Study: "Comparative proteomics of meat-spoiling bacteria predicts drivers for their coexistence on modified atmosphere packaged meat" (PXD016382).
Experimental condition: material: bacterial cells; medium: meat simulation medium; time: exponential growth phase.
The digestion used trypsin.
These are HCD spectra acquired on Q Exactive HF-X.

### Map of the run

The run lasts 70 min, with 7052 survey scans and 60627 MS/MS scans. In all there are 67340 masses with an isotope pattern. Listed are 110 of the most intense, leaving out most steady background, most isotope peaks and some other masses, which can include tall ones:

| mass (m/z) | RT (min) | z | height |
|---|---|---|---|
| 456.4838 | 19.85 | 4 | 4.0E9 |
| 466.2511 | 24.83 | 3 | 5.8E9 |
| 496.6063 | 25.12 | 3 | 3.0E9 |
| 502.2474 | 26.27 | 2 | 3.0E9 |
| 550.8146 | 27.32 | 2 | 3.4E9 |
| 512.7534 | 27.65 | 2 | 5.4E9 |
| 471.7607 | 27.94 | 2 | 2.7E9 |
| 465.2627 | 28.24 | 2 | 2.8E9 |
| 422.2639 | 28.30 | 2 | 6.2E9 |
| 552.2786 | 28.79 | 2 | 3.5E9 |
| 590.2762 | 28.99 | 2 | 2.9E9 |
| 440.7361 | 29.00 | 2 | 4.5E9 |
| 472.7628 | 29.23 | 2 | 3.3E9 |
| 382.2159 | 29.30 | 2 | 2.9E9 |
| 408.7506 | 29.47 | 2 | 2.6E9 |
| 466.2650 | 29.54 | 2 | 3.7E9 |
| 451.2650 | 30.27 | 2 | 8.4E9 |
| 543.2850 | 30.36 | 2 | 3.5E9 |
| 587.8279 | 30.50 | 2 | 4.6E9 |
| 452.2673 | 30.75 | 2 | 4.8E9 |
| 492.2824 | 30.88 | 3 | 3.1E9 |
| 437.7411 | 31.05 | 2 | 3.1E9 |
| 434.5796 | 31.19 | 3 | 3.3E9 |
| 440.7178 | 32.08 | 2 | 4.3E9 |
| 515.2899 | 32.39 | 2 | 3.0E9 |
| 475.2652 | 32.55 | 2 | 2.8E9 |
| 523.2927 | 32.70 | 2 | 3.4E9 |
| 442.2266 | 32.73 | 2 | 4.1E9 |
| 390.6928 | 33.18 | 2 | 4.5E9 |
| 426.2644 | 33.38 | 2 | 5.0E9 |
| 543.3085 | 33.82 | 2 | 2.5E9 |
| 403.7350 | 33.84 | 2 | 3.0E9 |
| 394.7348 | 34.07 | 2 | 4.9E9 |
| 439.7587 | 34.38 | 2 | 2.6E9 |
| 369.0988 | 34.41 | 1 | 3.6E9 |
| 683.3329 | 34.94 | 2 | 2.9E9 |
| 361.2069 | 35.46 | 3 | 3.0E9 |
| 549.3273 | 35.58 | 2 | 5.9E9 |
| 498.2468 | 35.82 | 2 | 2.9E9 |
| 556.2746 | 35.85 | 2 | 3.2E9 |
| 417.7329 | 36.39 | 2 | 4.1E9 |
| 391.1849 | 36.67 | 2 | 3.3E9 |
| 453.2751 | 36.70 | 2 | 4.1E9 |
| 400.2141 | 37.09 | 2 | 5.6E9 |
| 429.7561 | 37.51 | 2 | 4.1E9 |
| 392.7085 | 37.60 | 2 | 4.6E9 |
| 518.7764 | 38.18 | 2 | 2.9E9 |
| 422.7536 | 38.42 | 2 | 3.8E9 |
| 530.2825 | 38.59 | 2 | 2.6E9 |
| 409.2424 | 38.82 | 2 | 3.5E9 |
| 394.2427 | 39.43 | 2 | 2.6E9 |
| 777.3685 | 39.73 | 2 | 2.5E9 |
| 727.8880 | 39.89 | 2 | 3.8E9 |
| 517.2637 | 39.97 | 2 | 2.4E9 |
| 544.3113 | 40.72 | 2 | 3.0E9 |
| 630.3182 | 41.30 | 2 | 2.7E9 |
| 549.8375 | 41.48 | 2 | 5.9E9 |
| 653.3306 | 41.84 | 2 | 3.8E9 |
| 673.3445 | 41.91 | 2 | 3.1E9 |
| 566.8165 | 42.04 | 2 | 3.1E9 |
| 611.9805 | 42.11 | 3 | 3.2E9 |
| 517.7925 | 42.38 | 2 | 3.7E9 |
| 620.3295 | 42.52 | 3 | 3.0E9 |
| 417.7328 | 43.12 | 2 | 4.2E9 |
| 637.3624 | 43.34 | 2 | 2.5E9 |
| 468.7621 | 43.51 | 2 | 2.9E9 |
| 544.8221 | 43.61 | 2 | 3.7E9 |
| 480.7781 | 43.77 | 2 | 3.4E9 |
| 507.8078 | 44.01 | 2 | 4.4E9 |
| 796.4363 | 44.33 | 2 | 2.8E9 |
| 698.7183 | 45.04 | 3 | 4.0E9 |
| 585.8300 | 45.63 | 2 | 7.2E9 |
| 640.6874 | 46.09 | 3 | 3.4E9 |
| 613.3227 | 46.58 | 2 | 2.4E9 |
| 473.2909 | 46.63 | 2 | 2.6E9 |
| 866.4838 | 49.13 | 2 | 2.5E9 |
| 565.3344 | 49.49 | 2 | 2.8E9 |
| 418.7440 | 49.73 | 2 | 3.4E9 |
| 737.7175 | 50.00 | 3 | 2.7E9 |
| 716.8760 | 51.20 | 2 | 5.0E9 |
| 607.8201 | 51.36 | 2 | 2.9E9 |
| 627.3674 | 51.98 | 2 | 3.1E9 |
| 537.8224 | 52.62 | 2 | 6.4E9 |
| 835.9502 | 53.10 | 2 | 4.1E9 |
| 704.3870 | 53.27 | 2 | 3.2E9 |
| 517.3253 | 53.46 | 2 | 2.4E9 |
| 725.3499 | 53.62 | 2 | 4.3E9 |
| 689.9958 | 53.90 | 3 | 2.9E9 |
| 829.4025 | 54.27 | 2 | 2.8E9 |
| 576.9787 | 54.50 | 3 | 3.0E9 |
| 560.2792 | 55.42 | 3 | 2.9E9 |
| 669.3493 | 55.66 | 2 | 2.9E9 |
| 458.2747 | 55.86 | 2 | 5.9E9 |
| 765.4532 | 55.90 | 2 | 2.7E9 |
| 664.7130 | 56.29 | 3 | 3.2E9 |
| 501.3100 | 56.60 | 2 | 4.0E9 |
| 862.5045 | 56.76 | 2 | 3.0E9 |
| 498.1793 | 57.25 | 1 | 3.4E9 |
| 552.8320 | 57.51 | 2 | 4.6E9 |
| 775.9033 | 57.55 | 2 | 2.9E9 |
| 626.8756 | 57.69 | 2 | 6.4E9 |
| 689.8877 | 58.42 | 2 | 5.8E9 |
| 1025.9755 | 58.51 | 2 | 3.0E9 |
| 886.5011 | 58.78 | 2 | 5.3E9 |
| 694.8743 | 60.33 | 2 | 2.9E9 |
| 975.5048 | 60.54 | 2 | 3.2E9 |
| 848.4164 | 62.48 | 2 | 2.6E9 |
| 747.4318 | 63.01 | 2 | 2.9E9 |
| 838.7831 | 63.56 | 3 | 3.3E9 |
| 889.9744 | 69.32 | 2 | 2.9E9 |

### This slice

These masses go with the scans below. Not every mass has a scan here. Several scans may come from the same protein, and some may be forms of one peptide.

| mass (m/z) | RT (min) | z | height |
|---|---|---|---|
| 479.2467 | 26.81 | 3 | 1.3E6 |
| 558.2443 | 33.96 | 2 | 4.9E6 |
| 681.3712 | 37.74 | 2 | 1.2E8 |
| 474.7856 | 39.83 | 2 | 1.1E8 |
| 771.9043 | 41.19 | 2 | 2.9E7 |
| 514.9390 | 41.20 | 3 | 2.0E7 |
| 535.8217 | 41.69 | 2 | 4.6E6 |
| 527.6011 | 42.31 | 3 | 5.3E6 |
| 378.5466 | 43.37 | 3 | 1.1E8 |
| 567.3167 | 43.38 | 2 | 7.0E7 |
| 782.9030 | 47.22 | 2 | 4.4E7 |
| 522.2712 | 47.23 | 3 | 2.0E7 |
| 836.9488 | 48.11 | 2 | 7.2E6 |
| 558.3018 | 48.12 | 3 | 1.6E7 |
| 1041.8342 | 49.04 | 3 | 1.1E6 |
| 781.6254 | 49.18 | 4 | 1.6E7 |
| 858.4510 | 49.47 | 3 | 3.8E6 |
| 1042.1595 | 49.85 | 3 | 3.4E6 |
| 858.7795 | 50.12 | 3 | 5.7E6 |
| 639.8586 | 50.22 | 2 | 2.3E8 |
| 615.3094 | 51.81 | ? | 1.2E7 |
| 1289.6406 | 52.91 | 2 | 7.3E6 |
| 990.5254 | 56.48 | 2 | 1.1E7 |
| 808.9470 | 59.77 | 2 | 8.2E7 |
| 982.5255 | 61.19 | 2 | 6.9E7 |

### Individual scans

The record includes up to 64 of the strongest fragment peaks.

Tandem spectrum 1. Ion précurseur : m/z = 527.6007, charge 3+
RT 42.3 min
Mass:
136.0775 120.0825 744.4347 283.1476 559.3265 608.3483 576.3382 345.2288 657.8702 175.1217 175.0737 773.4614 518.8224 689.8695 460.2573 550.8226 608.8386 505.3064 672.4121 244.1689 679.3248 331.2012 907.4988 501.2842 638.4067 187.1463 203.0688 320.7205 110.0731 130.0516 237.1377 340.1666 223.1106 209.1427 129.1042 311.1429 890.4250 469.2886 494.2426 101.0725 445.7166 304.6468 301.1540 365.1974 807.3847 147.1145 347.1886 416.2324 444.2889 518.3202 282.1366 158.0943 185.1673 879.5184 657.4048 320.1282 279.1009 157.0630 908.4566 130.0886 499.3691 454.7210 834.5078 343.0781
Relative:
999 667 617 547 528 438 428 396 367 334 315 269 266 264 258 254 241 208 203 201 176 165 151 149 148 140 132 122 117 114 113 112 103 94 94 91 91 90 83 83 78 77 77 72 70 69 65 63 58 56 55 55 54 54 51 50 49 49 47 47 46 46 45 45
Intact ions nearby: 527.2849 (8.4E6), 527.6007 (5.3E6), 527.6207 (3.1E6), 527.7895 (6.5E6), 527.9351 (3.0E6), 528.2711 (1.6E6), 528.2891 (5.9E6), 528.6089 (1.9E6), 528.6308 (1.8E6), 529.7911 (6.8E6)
Candidates: {"DSYDVM(ox)VDRVPIR": "90%"}
Protein: Sporulation initiation inhibitor protein Soj (KII88_02685, A0AB35FXS4)
Marked peaks: Y immonium at 136.08 | y1-NH3 at 158.09 | a2 at 175.07 | y1 at 175.12 | b2 at 203.07 | y5 2+ at 320.72 | y8-CH4SO 2+ at 469.29 | y8 2+ at 501.28 | y9-CH4SO 2+ at 518.82 | y9 2+ at 550.82 | y11-CH4SO 2+ at 657.87 | y11 2+ at 689.87
Probable co-eluting peptide: FYSNVLSPK (2+), giving y1 at 147.11 | y2 at 244.17 | b2 at 311.14 | y3 at 331.20 | y4 at 444.29 | y6 at 657.40 | y7 at 744.43 | y8 at 907.50 | b8 at 908.46

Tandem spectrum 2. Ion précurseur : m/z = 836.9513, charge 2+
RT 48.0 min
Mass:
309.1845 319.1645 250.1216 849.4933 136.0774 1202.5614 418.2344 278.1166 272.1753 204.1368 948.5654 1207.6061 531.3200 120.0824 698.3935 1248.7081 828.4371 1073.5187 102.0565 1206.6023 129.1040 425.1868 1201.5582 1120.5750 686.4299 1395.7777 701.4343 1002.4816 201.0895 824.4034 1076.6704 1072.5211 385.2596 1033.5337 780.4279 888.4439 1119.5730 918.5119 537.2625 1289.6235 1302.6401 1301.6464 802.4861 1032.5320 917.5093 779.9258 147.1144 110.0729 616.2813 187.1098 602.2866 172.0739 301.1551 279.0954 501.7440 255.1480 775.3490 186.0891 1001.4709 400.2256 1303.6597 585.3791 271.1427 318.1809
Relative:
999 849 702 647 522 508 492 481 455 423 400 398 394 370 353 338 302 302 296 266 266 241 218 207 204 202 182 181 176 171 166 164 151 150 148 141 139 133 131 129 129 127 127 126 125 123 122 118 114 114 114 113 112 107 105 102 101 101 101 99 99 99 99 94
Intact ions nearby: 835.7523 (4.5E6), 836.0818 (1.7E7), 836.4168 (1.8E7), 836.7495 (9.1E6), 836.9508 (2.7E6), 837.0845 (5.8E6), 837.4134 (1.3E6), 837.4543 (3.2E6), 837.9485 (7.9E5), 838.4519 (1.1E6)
Candidates: {"NYFGDKVYTTVIPR": "99%"}
Protein: Sporulation initiation inhibitor protein Soj (KII88_02685, A0AB35FXS4)
Marked peaks: F immonium at 120.08 | Y immonium at 136.08 | a2 at 250.12 | y2-NH3 at 255.15 | y2 at 272.18 | b2 at 278.12 | internal GDK at 301.16 | y3 at 385.26 | internal GDKV at 400.23 | b3 at 425.19 | y5 at 585.38 | y6 at 686.43 | y12 2+ at 698.39 | y13 2+ at 779.93 | y13 2+ isotope at 780.43 | b7 at 824.40 | prec-NH3 2+ at 828.44 | y7 at 849.49 | y8 at 948.57 | y11 at 1248.71 | y12 at 1395.78

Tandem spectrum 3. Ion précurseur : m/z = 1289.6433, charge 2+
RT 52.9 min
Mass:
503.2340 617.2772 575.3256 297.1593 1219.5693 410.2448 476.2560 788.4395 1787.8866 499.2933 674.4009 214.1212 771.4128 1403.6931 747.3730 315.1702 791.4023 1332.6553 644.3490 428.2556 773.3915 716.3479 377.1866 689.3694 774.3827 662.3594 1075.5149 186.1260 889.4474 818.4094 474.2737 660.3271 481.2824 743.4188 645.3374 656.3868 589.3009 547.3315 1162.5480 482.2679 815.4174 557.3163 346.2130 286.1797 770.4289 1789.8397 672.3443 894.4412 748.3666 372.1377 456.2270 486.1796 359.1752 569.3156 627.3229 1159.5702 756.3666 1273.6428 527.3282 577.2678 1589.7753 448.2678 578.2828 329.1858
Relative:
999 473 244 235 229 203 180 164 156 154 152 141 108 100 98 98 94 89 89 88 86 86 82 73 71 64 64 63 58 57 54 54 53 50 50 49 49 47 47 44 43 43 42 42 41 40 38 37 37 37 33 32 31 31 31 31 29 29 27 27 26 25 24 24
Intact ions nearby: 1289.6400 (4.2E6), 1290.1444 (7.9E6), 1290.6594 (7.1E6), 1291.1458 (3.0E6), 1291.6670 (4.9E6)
Candidates: {"NVTIAYEPTWAIGSGEAASADQAQK": "99%"}
Protein: Triosephosphate isomerase (tpiA, A0AB35G0L4)
Marked peaks: a2 at 186.13 | b2 at 214.12 | internal TIA at 286.18 | b3-H2O at 297.16 | b3 at 315.17 | y3-NH3 at 329.19 | y3 at 346.21 | internal TWA at 359.18 | b4-H2O at 410.24 | b4 at 428.26 | internal PTWA at 456.23 | y4 at 474.27 | b5-H2O at 481.28 | b5-NH3 at 482.27 | b5 at 499.29 | internal PTWAI at 569.32 | y5 at 589.30 | b6-H2O at 644.35 | b6-NH3 at 645.34 | b6 at 662.36 | y7 at 747.37 | b7-H2O at 773.39 | b7-NH3 at 774.38 | b7 at 791.40 | y8 at 818.41 | y9 at 889.45 | y18 2+ at 894.44 | y11 at 1075.51 | y12 at 1162.55 | y13 at 1219.57 | y14 at 1332.66 | y15 at 1403.69 | y16 at 1589.78 | y18 at 1787.89

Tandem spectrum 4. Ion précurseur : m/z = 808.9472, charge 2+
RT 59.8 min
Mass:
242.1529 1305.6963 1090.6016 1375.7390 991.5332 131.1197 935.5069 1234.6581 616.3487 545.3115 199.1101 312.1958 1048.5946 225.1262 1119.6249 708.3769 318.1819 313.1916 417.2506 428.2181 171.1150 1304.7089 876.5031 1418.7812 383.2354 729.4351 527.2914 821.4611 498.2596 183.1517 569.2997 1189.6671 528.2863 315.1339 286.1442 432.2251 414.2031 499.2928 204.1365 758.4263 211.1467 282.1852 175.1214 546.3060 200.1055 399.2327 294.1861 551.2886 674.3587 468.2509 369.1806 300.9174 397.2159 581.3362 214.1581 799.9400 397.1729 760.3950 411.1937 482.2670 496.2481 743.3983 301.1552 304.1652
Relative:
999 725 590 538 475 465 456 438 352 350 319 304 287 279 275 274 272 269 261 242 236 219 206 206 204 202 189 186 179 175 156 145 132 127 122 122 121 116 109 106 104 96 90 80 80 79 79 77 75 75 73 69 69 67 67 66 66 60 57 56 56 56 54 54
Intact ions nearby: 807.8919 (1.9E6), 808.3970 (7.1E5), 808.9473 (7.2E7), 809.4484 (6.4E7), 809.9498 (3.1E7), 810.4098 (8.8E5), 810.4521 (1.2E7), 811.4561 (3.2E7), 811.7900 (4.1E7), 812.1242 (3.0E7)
Candidates: {"LQADVVDFLAQVNGK": "99%"}
Protein: Triosephosphate isomerase (tpiA, A0AB35G0L4)
Marked peaks: internal QA at 200.11 | y2 at 204.14 | a2 at 214.16 | b2-NH3 at 225.13 | b2 at 242.15 | internal ADV at 286.14 | y3-NH3 at 301.16 | b3 at 313.19 | internal QAD at 315.13 | y3 at 318.18 | b4-NH3 at 411.19 | internal QADV at 414.20 | y4 at 417.25 | b4 at 428.22 | a5 at 499.29 | b5 at 527.29 | y5-NH3 at 528.29 | y5 at 545.31 | y6 at 616.35 | y7 at 729.44 | y14-H2O 2+ at 743.40 | prec-H2O 2+ at 799.94 | y8 at 876.50 | y9 at 991.53 | y10 at 1090.60 | y11 at 1189.67 | y12 at 1304.71 | y13 at 1375.74

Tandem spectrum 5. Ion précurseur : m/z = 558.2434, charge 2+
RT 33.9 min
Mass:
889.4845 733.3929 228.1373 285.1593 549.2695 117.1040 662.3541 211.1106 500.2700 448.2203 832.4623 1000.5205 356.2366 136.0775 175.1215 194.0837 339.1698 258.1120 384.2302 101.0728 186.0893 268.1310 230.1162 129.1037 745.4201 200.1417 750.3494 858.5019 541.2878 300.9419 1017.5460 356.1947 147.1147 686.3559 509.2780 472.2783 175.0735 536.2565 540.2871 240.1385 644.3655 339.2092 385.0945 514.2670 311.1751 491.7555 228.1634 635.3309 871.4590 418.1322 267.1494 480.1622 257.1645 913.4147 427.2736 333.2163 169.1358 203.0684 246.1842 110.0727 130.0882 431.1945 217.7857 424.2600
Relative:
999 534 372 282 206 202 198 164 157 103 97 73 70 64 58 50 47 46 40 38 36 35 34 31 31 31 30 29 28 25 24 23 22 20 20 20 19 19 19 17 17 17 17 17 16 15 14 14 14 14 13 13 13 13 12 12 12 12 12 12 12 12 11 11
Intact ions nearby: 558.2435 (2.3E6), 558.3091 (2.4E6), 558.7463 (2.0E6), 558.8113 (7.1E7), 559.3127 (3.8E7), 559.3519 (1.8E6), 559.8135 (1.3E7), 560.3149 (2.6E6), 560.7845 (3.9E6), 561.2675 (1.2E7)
Candidates: {"DSYDVM(ox)VDR": "90%"}
Protein: Sporulation initiation inhibitor protein Soj (KII88_02685, A0AB35FXS4)
Marked peaks: Y immonium at 136.08 | a2 at 175.07 | y1 at 175.12 | b2 at 203.07 | y4 at 536.26 | y5 at 635.33 | y6-CH4SO at 686.36 | y6 at 750.35 | y7 at 913.41
Probable co-eluting peptide: VQGVALTGSER (2+), giving b2 at 228.14 | b3 at 285.16 | b4 at 384.23 | y4 at 448.22 | y5 at 549.27 | y6 at 662.35 | y7 at 733.39 | y8 at 832.46 | y9 at 889.48 | y10 at 1017.55

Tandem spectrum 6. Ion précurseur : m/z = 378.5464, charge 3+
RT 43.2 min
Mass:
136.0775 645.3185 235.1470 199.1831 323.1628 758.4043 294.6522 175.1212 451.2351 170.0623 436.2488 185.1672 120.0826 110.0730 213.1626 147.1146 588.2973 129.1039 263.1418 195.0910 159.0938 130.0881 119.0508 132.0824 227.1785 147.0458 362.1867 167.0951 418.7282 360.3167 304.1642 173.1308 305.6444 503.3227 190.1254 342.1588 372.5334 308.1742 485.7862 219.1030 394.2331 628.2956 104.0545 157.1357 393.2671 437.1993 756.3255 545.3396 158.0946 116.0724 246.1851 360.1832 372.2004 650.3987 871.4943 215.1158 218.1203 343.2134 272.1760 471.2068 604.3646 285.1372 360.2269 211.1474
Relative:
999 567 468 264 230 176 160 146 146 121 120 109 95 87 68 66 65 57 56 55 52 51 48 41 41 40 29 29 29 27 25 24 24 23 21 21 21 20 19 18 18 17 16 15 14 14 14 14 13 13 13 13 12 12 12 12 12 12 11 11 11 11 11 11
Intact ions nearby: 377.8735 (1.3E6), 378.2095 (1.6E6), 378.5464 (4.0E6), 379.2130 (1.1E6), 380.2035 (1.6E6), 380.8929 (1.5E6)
Candidates: {"YVLIGHFER": "99%"}
Protein: Triosephosphate isomerase (tpiA, A0AB35G0L4)
Marked peaks: H immonium at 110.07 | F immonium at 120.08 | Y immonium at 136.08 | y1-NH3 at 158.09 | internal GH-CO at 167.10 | y1 at 175.12 | internal VL-CO at 185.17 | internal GH at 195.09 | internal LI-CO at 199.18 | internal VL at 213.16 | internal LI at 227.18 | a2 at 235.15 | b2 at 263.14 | internal HF at 285.14 | y4 2+ at 294.65 | y2 at 304.16 | internal IGH at 308.17 | y5 2+ at 323.16 | internal GHF at 342.16 | y7 2+ at 436.25 | y3 at 451.24 | internal GHFE at 471.21 | y8 2+ at 485.79 | y4 at 588.30 | y5-NH3 at 628.30 | y5 at 645.32 | y6 at 758.40 | y7 at 871.49

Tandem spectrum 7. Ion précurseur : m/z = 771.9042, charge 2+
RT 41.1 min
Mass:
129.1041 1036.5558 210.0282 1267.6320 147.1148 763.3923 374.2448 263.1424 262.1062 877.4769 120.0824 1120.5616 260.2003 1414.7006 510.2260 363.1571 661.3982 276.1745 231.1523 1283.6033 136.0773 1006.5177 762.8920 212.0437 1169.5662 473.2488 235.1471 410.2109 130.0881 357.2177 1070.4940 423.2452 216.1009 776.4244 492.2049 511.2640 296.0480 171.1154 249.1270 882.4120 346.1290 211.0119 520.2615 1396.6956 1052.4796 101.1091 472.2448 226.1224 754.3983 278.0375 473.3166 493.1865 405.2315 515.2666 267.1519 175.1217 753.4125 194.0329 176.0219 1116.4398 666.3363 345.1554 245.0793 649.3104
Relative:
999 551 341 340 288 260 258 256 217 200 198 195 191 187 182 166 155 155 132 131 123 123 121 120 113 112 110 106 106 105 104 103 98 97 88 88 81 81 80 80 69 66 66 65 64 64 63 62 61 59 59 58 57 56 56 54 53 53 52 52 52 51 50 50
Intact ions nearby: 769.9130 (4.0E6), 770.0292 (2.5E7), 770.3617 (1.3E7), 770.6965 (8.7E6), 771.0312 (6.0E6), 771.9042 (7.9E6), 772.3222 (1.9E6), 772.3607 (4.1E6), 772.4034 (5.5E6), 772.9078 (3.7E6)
Candidates: {"KFFNETDSTVNLK": "99%"}
Protein: Triosephosphate isomerase (tpiA, A0AB35G0L4)
Marked peaks: a1 at 101.11 | F immonium at 120.08 | y1-H2O at 129.10 | y1-NH3 at 130.09 | y1 at 147.11 | y2 at 260.20 | b2 at 276.17 | internal ETD at 346.13 | y3-NH3 at 357.22 | y3 at 374.24 | b3-H2O at 405.23 | b3 at 423.25 | y4 at 473.32 | b4-NH3 at 520.26 | b5-NH3 at 649.31 | y6 at 661.40 | b5 at 666.34 | prec-H2O 2+ at 762.89 | prec-NH3 2+ at 763.39 | y7 at 776.42 | y8 at 877.48 | b7 at 882.41 | y9 at 1006.52 | b9-H2O at 1052.48 | b9 at 1070.49 | y10 at 1120.56 | b10 at 1169.57 | y11 at 1267.63 | b11 at 1283.60 | b12 at 1396.70 | y12 at 1414.70

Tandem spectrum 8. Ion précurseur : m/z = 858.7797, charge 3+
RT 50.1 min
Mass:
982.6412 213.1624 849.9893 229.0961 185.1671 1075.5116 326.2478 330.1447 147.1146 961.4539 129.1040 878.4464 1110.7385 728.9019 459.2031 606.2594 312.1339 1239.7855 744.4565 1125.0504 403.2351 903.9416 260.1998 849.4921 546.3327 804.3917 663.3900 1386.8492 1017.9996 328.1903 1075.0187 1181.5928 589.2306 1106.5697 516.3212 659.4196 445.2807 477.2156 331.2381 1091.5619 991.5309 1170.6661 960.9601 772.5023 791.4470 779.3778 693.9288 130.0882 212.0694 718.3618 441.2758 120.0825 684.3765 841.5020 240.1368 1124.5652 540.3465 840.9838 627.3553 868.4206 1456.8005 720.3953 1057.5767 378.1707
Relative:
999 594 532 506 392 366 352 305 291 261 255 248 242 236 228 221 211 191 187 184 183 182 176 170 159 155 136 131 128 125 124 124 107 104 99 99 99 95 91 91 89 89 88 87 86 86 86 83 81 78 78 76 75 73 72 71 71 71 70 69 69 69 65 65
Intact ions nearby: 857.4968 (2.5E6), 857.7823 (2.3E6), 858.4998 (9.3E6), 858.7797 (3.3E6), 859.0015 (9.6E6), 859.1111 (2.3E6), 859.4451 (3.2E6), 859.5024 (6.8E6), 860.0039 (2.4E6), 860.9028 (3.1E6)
Candidates: {"VLLVDIDAQGN(deam)ATSGSGVDKSELER": "85%"}
Protein: Sporulation initiation inhibitor protein Soj (KII88_02685, A0AB35FXS4)
Marked peaks: a2 at 185.17 | b2 at 213.16 | b3 at 326.25 | internal LVD at 328.19 | internal LLVD at 441.28 | b5 at 540.35 | y14 2+ at 718.36 | y16 2+ at 804.39 | y17 2+ at 868.42 | y18 2+ at 903.94 | y19 2+ at 961.45 | y20 2+ at 1018.00 | y21 2+ at 1075.51 | y22 2+ at 1125.05 | y23 2+ at 1181.59

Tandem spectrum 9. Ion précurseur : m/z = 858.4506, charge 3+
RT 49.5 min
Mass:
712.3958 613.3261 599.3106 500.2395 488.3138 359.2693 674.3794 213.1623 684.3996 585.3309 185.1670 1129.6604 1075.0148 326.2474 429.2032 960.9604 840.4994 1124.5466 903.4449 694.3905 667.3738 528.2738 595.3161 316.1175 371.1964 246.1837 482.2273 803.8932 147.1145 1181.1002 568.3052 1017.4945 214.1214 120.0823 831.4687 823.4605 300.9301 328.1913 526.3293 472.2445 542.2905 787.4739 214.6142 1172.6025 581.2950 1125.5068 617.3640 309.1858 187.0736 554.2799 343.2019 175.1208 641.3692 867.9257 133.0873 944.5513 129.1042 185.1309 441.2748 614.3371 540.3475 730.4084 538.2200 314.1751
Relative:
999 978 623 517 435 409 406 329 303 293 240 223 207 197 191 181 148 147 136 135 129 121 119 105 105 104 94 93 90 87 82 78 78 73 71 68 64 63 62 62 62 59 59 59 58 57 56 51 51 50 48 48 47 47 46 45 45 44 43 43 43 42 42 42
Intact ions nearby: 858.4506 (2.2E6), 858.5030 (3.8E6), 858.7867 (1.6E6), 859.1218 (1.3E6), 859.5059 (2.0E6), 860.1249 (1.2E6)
Compared with scan 8, the neutral mass is about 0.99 Da lighter. Shared peaks include that scan's b2, b3 and b5. Moved by the same mass, divided by the ion's charge: scan 8's y16 2+ to 803.89, y17 2+ to 867.93, y18 2+ to 903.44, y19 2+ to 960.96, y20 2+ to 1017.49.
Candidates: {"VLLVDIDAQGNATSGSGVDKSELER": "90%"}
Protein: Sporulation initiation inhibitor protein Soj (KII88_02685, A0AB35FXS4)
Marked peaks: y1 at 175.12 | a2 at 185.17 | b2 at 213.16 | b3 at 326.25 | b5 at 540.35 | y16 2+ at 803.89 | y17 2+ at 867.93 | y18 2+ at 903.44 | y19 2+ at 960.96 | y20 2+ at 1017.49 | y21 2+ at 1075.01 | y22 2+ at 1124.55 | y23 2+ at 1181.10

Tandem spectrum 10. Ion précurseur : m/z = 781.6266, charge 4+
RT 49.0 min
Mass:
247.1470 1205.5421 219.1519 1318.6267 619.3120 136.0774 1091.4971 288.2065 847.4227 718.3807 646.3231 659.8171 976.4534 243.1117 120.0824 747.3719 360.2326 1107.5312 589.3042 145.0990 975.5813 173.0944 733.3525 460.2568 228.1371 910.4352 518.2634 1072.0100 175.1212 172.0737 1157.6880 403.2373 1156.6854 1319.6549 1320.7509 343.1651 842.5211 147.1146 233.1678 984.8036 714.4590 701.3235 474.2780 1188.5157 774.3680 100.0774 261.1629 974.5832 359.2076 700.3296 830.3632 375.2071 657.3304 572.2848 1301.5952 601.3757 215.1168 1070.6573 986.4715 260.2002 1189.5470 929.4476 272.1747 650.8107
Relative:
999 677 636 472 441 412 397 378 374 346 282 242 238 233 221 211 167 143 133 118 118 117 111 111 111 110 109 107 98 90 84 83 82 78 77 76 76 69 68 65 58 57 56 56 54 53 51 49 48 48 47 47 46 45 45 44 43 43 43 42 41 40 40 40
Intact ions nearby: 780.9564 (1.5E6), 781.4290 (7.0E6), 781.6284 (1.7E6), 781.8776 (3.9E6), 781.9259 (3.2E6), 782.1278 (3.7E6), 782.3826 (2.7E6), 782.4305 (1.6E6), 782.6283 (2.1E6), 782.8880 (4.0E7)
Candidates: {"ATADSPIHVVAENVHWEDNGAYTGETSPR": "90%"}
Protein: Triosephosphate isomerase (tpiA, A0AB35G0L4)
Marked peaks: Y immonium at 136.08 | a2 at 145.10 | b2 at 173.09 | y1 at 175.12 | y2 at 272.17 | y3 at 359.21 | y4 at 460.26 | y5 at 589.30 | y6 at 646.32 | y7 at 747.37 | y8 at 910.44 | b18 2+ at 986.47 | b20 2+ at 1072.01 | b21 2+ at 1107.53

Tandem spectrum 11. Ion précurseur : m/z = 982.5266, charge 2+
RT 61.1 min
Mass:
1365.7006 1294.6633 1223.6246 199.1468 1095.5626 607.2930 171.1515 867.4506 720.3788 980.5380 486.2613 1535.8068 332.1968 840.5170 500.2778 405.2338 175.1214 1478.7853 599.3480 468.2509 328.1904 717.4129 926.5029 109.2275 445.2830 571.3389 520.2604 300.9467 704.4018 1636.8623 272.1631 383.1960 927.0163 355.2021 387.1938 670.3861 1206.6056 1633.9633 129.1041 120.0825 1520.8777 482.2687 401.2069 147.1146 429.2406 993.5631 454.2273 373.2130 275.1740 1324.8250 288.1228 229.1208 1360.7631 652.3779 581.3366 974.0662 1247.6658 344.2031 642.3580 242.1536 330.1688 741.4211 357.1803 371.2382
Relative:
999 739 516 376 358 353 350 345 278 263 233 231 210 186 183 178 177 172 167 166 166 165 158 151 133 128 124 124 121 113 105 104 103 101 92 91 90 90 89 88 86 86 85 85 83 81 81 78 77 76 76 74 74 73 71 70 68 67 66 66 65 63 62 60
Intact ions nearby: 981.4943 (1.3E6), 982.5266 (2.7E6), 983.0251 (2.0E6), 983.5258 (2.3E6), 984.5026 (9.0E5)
Candidates: {"VVETGIAAQDLFLSDMVR": "99%"}
Protein: Triosephosphate isomerase (tpiA, A0AB35G0L4)
Marked peaks: F immonium at 120.08 | a2 at 171.15 | y1 at 175.12 | b2 at 199.15 | internal VE at 229.12 | internal GIA at 242.15 | internal TGI at 272.16 | internal ETG at 288.12 | b3 at 328.19 | internal VET at 330.17 | internal QDL at 357.18 | internal VETG at 387.19 | internal ETGI at 401.21 | y3 at 405.23 | b4 at 429.24 | b5-H2O at 468.25 | b5 at 486.26 | y4 at 520.26 | b6-H2O at 581.34 | b6 at 599.35 | y5 at 607.29 | b7-H2O at 652.38 | b7 at 670.39 | y6 at 720.38 | b8 at 741.42 | y7 at 867.45 | y8 at 980.54 | y9 at 1095.56 | y10-NH3 at 1206.61 | y10 at 1223.62 | y11 at 1294.66 | y12 at 1365.70 | y13 at 1478.79 | y14 at 1535.81 | y15 at 1636.86

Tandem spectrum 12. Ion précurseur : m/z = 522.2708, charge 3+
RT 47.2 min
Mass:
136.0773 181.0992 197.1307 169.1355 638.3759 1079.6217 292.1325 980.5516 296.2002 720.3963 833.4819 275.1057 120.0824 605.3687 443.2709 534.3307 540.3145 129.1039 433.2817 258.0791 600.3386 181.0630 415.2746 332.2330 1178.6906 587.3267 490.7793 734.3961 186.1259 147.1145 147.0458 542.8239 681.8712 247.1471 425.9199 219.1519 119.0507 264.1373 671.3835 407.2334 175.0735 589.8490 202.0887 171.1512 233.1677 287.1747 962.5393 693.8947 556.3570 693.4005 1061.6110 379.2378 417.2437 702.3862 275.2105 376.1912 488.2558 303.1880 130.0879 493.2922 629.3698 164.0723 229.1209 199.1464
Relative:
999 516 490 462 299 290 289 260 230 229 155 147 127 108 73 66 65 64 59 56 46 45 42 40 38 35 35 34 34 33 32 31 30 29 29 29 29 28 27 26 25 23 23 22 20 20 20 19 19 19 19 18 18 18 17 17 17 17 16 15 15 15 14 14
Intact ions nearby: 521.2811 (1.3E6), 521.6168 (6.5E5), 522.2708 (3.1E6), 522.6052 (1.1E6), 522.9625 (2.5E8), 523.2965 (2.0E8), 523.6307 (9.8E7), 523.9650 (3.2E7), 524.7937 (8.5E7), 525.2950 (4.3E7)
Relative to scan 1, this peptide measures about 15.99 Da lighter. Moved by the same mass, divided by the ion's charge: that scan's y8 2+ to 493.29, y9 2+ to 542.82, y11 2+ to 681.87.
Candidates: {"DSYDVMVDRVPIR": "90%"}
Protein: Sporulation initiation inhibitor protein Soj (KII88_02685, A0AB35FXS4)
Marked peaks: Y immonium at 136.08 | a2 at 175.07 | y8 2+ at 493.29 | y9 2+ at 542.82 | y10 2+ at 600.34 | y11 2+ at 681.87

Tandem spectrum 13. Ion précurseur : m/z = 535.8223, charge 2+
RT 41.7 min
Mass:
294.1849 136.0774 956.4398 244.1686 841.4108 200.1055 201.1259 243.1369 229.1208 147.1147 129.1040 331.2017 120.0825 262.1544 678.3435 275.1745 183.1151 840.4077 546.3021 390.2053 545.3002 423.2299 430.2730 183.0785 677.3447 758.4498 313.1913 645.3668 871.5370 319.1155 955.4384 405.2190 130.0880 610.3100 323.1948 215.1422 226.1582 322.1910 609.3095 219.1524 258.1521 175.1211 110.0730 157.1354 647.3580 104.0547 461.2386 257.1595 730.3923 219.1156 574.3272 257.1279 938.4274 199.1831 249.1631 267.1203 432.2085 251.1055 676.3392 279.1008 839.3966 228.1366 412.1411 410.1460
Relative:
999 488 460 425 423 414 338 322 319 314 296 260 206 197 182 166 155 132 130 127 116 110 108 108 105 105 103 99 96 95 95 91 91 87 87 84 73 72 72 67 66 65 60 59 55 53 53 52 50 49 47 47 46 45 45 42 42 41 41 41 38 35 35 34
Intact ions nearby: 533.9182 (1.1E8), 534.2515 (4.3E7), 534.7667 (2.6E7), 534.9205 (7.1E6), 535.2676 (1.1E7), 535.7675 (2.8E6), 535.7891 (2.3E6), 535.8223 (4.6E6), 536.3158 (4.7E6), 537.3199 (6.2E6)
Candidates: {"AQIIALAN(deam)QK": "99%"}
Protein: Sporulation initiation inhibitor protein Soj (KII88_02685, A0AB35FXS4)
Marked peaks: y1-H2O at 129.10 | y1-NH3 at 130.09 | y1 at 147.11 | b2-NH3 at 183.08 | b2 at 200.11 | y2 at 275.17 | b3 at 313.19 | y3 at 390.21 | y4 at 461.24 | y5 at 574.33 | y6 at 645.37 | y7 at 758.45 | y8 at 871.54

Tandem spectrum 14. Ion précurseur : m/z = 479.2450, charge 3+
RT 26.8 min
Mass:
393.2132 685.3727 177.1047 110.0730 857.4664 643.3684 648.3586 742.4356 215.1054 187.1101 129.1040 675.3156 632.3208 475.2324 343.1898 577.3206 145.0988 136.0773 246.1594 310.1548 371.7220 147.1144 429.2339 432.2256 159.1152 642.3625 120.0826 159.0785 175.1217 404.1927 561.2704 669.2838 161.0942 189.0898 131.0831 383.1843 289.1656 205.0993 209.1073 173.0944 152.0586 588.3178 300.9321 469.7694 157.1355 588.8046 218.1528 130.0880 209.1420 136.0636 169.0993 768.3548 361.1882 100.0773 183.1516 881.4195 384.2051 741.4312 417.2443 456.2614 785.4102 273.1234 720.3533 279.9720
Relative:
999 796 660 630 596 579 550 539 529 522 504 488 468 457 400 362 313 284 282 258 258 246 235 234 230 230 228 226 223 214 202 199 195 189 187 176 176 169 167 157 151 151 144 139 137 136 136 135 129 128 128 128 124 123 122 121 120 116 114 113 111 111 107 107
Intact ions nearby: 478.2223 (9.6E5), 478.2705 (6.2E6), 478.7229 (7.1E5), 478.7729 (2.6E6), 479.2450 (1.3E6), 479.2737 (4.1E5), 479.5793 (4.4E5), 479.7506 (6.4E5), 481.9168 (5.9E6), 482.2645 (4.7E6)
Candidates: {"ATSGSGVDKSELER": "70%"}
Protein: Sporulation initiation inhibitor protein Soj (KII88_02685, A0AB35FXS4), if the peptide is right
Marked peaks: a2 at 145.10 | b2 at 173.09 | y1 at 175.12 | y11 2+ at 588.80 | y12 2+ at 632.32

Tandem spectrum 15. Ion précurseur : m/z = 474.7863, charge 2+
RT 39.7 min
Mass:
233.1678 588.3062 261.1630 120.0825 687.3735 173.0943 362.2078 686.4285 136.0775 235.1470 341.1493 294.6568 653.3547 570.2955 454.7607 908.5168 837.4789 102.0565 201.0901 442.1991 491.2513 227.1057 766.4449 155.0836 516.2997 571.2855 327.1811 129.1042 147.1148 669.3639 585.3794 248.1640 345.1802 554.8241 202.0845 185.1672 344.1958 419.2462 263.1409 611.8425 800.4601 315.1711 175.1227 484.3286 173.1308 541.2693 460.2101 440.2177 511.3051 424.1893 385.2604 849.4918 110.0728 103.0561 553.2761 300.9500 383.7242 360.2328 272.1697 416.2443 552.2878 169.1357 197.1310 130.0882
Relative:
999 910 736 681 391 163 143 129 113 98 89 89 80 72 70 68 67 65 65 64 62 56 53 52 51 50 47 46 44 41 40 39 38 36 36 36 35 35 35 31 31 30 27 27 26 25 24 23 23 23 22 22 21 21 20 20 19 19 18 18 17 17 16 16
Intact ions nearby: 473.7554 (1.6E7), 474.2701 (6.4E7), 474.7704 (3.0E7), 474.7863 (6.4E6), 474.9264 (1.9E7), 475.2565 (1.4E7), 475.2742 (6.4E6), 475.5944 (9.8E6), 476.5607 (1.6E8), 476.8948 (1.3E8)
Relative to scan 2, this peptide measures about 724.33 Da lighter. Recurring here: that scan's y2, y3, y5, y6 and y7.
Candidates: {"VYTTVIPR": "90%"}
Protein: Sporulation initiation inhibitor protein Soj (KII88_02685, A0AB35FXS4)
Marked peaks: Y immonium at 136.08 | y1 at 175.12 | a2 at 235.15 | b2 at 263.14 | y2 at 272.17 | y3 at 385.26 | y7-H2O 2+ at 416.24 | y4 at 484.33 | y5 at 585.38 | y6 at 686.43 | y7 at 849.49
Probable co-eluting peptide: FLVPENTK (2+), giving y1 at 147.11 | y2 at 248.16 | b2 at 261.16 | b3 at 360.23 | y3 at 362.21 | y4 at 491.25 | y5 at 588.31 | y6 at 687.37 | y7 at 800.46

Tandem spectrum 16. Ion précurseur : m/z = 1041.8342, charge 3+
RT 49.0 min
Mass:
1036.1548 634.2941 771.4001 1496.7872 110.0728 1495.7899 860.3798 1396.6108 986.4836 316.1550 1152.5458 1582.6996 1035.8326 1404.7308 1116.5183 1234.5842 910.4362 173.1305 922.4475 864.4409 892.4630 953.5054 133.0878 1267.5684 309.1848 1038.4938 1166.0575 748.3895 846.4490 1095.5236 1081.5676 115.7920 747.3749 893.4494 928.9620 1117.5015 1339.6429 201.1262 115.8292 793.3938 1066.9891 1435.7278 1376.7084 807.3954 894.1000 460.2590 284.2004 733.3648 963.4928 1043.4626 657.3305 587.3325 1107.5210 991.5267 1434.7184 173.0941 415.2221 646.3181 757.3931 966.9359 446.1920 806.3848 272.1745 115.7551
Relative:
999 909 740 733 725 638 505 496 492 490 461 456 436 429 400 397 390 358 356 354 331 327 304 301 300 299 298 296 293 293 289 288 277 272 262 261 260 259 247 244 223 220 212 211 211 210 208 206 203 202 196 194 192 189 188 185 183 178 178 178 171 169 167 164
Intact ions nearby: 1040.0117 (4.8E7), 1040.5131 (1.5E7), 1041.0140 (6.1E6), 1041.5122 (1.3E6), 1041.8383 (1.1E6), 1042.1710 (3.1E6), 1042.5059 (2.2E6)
The same neutral mass as scan 10, in a different charge state and at about the same time. Shared peaks include scan 10's b2, b18 2+, b21 2+, y2, y4, y6, y7 and y8.
Candidates: {"ATADSPIHVVAENVHWEDNGAYTGETSPR": "99%"}
Protein: Triosephosphate isomerase (tpiA, A0AB35G0L4)
Marked peaks: H immonium at 110.07 | b2 at 173.09 | y2 at 272.17 | b5 at 446.19 | y4 at 460.26 | y12 2+ at 634.29 | y6 at 646.32 | y7 at 747.37 | b15 2+ at 771.40 | b8 at 793.39 | y15 2+ at 860.38 | b16 2+ at 864.44 | b9 at 892.46 | y8 at 910.44 | b17 2+ at 928.96 | y17 2+ at 966.94 | b18 2+ at 986.48 | b10 at 991.53 | prec-H2O 3+ at 1035.83 | prec-NH3 3+ at 1036.15 | y10 at 1038.49 | y19 2+ at 1066.99 | b21 2+ at 1107.52 | y20 2+ at 1116.52 | y11 at 1152.55 | y21 2+ at 1166.06 | y22 2+ at 1234.58 | y12 at 1267.57 | y24 2+ at 1339.64 | y13 at 1396.61 | b14 at 1404.73 | y14 at 1582.70

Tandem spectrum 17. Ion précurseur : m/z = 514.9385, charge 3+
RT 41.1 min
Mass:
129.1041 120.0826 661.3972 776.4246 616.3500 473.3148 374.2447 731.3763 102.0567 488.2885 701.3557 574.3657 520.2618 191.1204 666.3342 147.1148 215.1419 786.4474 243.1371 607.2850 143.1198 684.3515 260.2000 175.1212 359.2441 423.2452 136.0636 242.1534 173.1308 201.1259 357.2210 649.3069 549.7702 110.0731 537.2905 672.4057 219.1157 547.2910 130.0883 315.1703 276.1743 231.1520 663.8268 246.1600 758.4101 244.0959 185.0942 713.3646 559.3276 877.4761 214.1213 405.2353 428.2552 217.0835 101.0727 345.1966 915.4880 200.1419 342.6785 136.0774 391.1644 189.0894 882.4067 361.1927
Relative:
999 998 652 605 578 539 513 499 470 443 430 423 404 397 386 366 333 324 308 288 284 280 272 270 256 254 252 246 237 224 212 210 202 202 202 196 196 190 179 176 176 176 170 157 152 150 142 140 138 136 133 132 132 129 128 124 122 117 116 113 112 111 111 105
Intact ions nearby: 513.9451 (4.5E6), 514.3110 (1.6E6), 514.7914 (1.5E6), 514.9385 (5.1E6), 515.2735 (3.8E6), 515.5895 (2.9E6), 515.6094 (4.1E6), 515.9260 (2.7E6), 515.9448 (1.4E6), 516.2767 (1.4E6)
Same neutral mass as scan 7, at another charge and at about the same time. Shared peaks include scan 7's b7, y1, y2, y3, y4, y6, y7 and y8.
Candidates: {"KFFNETDSTVNLK": "99%"}
Protein: Triosephosphate isomerase (tpiA, A0AB35G0L4)
Marked peaks: E immonium at 102.06 | F immonium at 120.08 | y1-H2O at 129.10 | y1-NH3 at 130.09 | y1 at 147.11 | y2 at 260.20 | b2 at 276.17 | internal TVN at 315.17 | y3-NH3 at 357.22 | y3 at 374.24 | internal FNE at 391.16 | b3-H2O at 405.24 | b3 at 423.25 | internal TVNL at 428.26 | y4 at 473.31 | b4-NH3 at 520.26 | b4 at 537.29 | y5 at 574.37 | b5-NH3 at 649.31 | y6 at 661.40 | b5 at 666.33 | y7-H2O at 758.41 | y7 at 776.42 | y8 at 877.48 | b7 at 882.41

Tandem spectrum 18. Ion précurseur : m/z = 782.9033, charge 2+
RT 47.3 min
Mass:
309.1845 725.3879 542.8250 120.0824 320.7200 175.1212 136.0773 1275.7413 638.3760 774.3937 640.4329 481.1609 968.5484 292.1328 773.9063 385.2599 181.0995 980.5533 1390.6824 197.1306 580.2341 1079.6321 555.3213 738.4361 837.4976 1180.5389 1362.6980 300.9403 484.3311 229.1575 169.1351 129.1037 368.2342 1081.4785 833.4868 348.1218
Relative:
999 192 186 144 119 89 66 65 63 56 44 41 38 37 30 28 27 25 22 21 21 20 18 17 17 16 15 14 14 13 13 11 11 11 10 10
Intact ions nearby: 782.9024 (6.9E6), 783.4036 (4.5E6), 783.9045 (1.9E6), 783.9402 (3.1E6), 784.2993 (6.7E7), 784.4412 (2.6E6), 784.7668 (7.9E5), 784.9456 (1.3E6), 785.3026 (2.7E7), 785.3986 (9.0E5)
Candidates: {"DSYDVMVDRVPIR": "99%"}
Protein: Sporulation initiation inhibitor protein Soj (KII88_02685, A0AB35FXS4)
Marked peaks: Y immonium at 136.08 | y1 at 175.12 | b3-H2O at 348.12 | y3-NH3 at 368.23 | y3 at 385.26 | b4 at 481.16 | y4 at 484.33 | y9 2+ at 542.83 | b5 at 580.23 | y5 at 640.43 | y12 2+ at 725.39 | y6-NH3 at 738.44 | prec-H2O 2+ at 773.91 | prec-NH3 2+ at 774.39 | y7-NH3 at 837.50 | y8-NH3 at 968.55 | b9 at 1081.48 | b10 at 1180.54 | b12 at 1390.68

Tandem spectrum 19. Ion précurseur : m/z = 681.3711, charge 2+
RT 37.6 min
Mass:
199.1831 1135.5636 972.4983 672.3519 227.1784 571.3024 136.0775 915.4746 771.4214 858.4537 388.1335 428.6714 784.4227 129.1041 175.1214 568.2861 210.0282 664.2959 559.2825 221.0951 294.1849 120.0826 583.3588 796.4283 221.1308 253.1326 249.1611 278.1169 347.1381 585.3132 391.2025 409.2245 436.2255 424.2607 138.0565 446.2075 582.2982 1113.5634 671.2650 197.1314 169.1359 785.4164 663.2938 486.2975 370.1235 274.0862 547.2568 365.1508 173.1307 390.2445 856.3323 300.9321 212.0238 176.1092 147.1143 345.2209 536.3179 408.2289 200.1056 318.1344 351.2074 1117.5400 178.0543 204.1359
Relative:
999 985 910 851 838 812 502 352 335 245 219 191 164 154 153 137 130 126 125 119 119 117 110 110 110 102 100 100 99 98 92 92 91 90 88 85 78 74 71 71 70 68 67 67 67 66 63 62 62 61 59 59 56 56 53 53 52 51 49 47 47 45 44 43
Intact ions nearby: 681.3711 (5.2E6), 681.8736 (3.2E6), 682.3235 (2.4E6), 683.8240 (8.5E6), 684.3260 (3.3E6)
Candidates: {"ILYGGSVTPNNAR": "99%"}
Protein: Triosephosphate isomerase (tpiA, A0AB35G0L4)
Marked peaks: Y immonium at 136.08 | y1 at 175.12 | a2 at 199.18 | internal YG at 221.10 | b2 at 227.18 | internal YGG at 278.12 | internal YGGS at 365.15 | b3 at 390.24 | internal LYGG at 391.20 | y11-H2O 2+ at 559.28 | y11 2+ at 568.29 | y5 at 571.30 | y6 at 672.35 | y7 at 771.42 | y8 at 858.45 | y9 at 915.47 | y10 at 972.50 | y11 at 1135.56

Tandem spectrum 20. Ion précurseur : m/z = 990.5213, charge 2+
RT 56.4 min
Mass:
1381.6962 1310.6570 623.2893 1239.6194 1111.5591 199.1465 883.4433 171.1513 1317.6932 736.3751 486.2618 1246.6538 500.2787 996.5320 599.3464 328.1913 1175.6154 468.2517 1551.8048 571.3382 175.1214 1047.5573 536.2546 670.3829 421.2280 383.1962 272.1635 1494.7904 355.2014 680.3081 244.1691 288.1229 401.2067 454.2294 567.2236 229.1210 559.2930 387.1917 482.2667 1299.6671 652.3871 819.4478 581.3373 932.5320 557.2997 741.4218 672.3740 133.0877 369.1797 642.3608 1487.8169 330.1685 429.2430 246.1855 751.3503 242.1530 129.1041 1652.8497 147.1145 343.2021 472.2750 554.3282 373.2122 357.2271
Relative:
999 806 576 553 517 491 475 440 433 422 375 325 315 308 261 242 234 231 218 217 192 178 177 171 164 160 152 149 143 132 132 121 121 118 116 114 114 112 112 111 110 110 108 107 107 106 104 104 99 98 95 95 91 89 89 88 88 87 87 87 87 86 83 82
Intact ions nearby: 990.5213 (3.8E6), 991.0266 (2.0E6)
Compared with scan 11, the neutral mass is about 15.99 Da heavier. Recurring here: scan 11's b2, b3, b4, b5, b6, b7, b8 and y1. Shifted by that mass: that scan's y3 to 421.23, y4 to 536.25, y5 to 623.29, y6 to 736.38, y7 to 883.44.
Candidates: {"VVETGIAAQDLFLSDM(ox)VR": "99%"}
Protein: Triosephosphate isomerase (tpiA, A0AB35G0L4)
Marked peaks: a2 at 171.15 | y1 at 175.12 | b2 at 199.15 | internal VE at 229.12 | internal GIA at 242.15 | internal TGI at 272.16 | internal ETG at 288.12 | b3 at 328.19 | internal VET at 330.17 | internal TGIA at 343.20 | y3-CH4SO at 357.23 | internal VETG at 387.19 | internal ETGI at 401.21 | y3 at 421.23 | b4 at 429.24 | b5-H2O at 468.25 | b5 at 486.26 | y4 at 536.25 | y5-CH4SO at 559.29 | b6-H2O at 581.34 | b6 at 599.35 | y5 at 623.29 | b7 at 670.38 | y6-CH4SO at 672.37 | y6 at 736.38 | b8 at 741.42 | y7-CH4SO at 819.45 | y7 at 883.44 | y8-CH4SO at 932.53 | y8 at 996.53 | y9-CH4SO at 1047.56 | y9 at 1111.56 | y10-CH4SO at 1175.62 | y10 at 1239.62 | y11-CH4SO at 1246.65 | y11 at 1310.66 | y12-CH4SO at 1317.69 | y12 at 1381.70 | y13 at 1494.79 | y14 at 1551.80 | y15 at 1652.85

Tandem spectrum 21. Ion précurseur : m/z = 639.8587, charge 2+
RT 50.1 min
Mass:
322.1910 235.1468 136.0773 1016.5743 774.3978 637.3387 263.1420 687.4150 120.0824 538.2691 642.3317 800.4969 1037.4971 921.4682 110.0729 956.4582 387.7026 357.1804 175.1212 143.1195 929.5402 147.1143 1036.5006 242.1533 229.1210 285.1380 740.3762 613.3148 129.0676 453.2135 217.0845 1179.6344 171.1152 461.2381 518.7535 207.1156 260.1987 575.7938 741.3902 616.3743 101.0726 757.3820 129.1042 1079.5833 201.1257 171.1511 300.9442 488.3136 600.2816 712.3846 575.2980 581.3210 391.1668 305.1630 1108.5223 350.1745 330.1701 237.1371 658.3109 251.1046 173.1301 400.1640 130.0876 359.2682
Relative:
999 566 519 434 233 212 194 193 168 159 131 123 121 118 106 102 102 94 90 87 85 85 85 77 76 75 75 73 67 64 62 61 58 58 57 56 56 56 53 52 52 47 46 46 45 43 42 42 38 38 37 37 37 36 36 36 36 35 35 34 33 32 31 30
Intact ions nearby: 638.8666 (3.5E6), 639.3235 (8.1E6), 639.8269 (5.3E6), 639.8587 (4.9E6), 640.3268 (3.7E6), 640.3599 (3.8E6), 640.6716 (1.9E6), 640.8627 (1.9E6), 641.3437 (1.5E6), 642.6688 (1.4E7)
Candidates: {"VYSELAQEVLK": "99%"}
Protein: Sporulation initiation inhibitor protein Soj (KII88_02685, A0AB35FXS4)
Marked peaks: Q immonium at 101.07 | y1-H2O at 129.10 | y1-NH3 at 130.09 | Y immonium at 136.08 | y1 at 147.11 | a2 at 235.15 | y2 at 260.20 | b2 at 263.14 | internal SEL at 330.17 | b3 at 350.17 | y3 at 359.27 | y4 at 488.31 | y10-H2O 2+ at 581.32 | y5 at 616.37 | y6 at 687.42 | y7 at 800.50 | y8 at 929.54 | y9 at 1016.57 | y10 at 1179.63
Probable co-eluting peptide: GALDFHVTDFR (2+), giving b2 at 129.07 | y1 at 175.12 | b3 at 242.15 | y2 at 322.19 | b4 at 357.18 | y4 at 538.27 | y5 at 637.34 | b7 at 740.38 | y6 at 774.40 | y7 at 921.47 | b9 at 956.46 | y8 at 1036.50

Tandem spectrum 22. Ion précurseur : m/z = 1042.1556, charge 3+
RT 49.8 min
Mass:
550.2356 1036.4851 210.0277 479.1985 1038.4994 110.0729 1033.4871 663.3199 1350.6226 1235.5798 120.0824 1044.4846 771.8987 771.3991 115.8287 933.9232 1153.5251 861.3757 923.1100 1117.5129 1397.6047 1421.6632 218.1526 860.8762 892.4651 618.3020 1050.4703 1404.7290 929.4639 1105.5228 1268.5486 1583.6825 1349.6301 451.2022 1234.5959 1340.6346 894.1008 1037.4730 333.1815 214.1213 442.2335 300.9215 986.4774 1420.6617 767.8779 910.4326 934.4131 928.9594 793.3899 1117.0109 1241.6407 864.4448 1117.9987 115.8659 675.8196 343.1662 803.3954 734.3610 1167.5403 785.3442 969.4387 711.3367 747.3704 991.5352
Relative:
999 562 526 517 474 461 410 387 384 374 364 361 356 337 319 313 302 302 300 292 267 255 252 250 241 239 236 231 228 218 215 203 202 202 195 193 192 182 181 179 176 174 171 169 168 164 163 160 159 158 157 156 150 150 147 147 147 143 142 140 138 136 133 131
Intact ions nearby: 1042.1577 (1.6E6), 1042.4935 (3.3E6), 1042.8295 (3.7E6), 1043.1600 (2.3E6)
Compared with scan 16, the neutral mass is about 0.96 Da heavier. Recurring here: that scan's b14, b15 2+, b16 2+, b17 2+, b18 2+, y7, y8 and y10. Moved by the same mass, divided by the ion's charge: that scan's y11 to 1153.53, y12 to 1268.55, y13 to 1397.60, y14 to 1583.68, y15 2+ to 860.88.
Candidates: {"ATADSPIHVVAENVHWEDN(deam)GAYTGETSPR": "90%"}
Protein: Triosephosphate isomerase (tpiA, A0AB35G0L4)
Marked peaks: H immonium at 110.07 | internal ENV at 343.17 | y7 at 747.37 | b15 2+ at 771.40 | b15 2+ isotope at 771.90 | b8 at 793.39 | y15 2+ at 860.88 | y15 2+ isotope at 861.38 | b16 2+ at 864.44 | b9 at 892.47 | y8 at 910.43 | b17 2+ at 928.96 | b17 2+ isotope at 929.46 | b18 2+ at 986.48 | b10 at 991.54 | prec-NH3 3+ at 1036.49 | y10 at 1038.50 | y20 2+ at 1117.01 | y20 2+ isotope at 1117.51 | y11 at 1153.53 | y12 at 1268.55 | y13 at 1397.60 | b14 at 1404.73 | y14 at 1583.68

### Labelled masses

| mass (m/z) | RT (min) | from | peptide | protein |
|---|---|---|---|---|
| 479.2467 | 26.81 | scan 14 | ATSGSGVDKSELER (uncertain) | Sporulation initiation inhibitor protein Soj (A0AB35FXS4), if the peptide is right |
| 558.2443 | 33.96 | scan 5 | DSYDVM(ox)VDR | Sporulation initiation inhibitor protein Soj (A0AB35FXS4) |
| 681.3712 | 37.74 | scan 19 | ILYGGSVTPNNAR | tpiA |
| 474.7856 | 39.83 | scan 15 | VYTTVIPR | Sporulation initiation inhibitor protein Soj (A0AB35FXS4) |
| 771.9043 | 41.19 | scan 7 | KFFNETDSTVNLK | tpiA |
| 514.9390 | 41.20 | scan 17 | KFFNETDSTVNLK | tpiA |
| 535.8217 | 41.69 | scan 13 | AQIIALAN(deam)QK | Sporulation initiation inhibitor protein Soj (A0AB35FXS4) |
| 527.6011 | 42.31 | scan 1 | DSYDVM(ox)VDRVPIR | Sporulation initiation inhibitor protein Soj (A0AB35FXS4) |
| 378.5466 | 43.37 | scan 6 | YVLIGHFER | tpiA |
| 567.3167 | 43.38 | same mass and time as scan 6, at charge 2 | YVLIGHFER | tpiA |
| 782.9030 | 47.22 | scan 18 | DSYDVMVDRVPIR | Sporulation initiation inhibitor protein Soj (A0AB35FXS4) |
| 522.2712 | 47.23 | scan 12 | DSYDVMVDRVPIR | Sporulation initiation inhibitor protein Soj (A0AB35FXS4) |
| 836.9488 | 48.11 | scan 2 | NYFGDKVYTTVIPR | Sporulation initiation inhibitor protein Soj (A0AB35FXS4) |
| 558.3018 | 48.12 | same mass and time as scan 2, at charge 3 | NYFGDKVYTTVIPR | Sporulation initiation inhibitor protein Soj (A0AB35FXS4) |
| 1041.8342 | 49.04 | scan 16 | ATADSPIHVVAENVHWEDNGAYTGETSPR | tpiA |
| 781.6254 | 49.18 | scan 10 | ATADSPIHVVAENVHWEDNGAYTGETSPR | tpiA |
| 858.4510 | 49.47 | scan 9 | VLLVDIDAQGNATSGSGVDKSELER | Sporulation initiation inhibitor protein Soj (A0AB35FXS4) |
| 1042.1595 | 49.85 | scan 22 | ATADSPIHVVAENVHWEDN(deam)GAYTGETSPR | tpiA |
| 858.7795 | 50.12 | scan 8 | VLLVDIDAQGN(deam)ATSGSGVDKSELER | Sporulation initiation inhibitor protein Soj (A0AB35FXS4) |
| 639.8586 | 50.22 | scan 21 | VYSELAQEVLK | Sporulation initiation inhibitor protein Soj (A0AB35FXS4) |
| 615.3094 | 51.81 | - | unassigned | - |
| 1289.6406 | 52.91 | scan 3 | NVTIAYEPTWAIGSGEAASADQAQK | tpiA |
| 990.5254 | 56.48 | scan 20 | VVETGIAAQDLFLSDM(ox)VR | tpiA |
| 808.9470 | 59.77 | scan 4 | LQADVVDFLAQVNGK | tpiA |
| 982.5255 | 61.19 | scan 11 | VVETGIAAQDLFLSDMVR | tpiA |

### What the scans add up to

- Scans 1, 2, 5, 8, 9, 12, 13, 15, 18 and 21: 7 peptides of Sporulation initiation inhibitor protein Soj (KII88_02685, A0AB35FXS4). These scans cover residues 2-11, 34-71, 200-213 and 239-249 of its 253 residues. Scan 14 may belong here too.
- Scans 3, 4, 6, 7, 10, 11, 16, 17, 19, 20 and 22: 7 peptides of Triosephosphate isomerase (tpiA, A0AB35G0L4). These scans cover residues 22-36, 42-88, 97-105, 107-119, 168-192 and 215-227 of its 270 residues.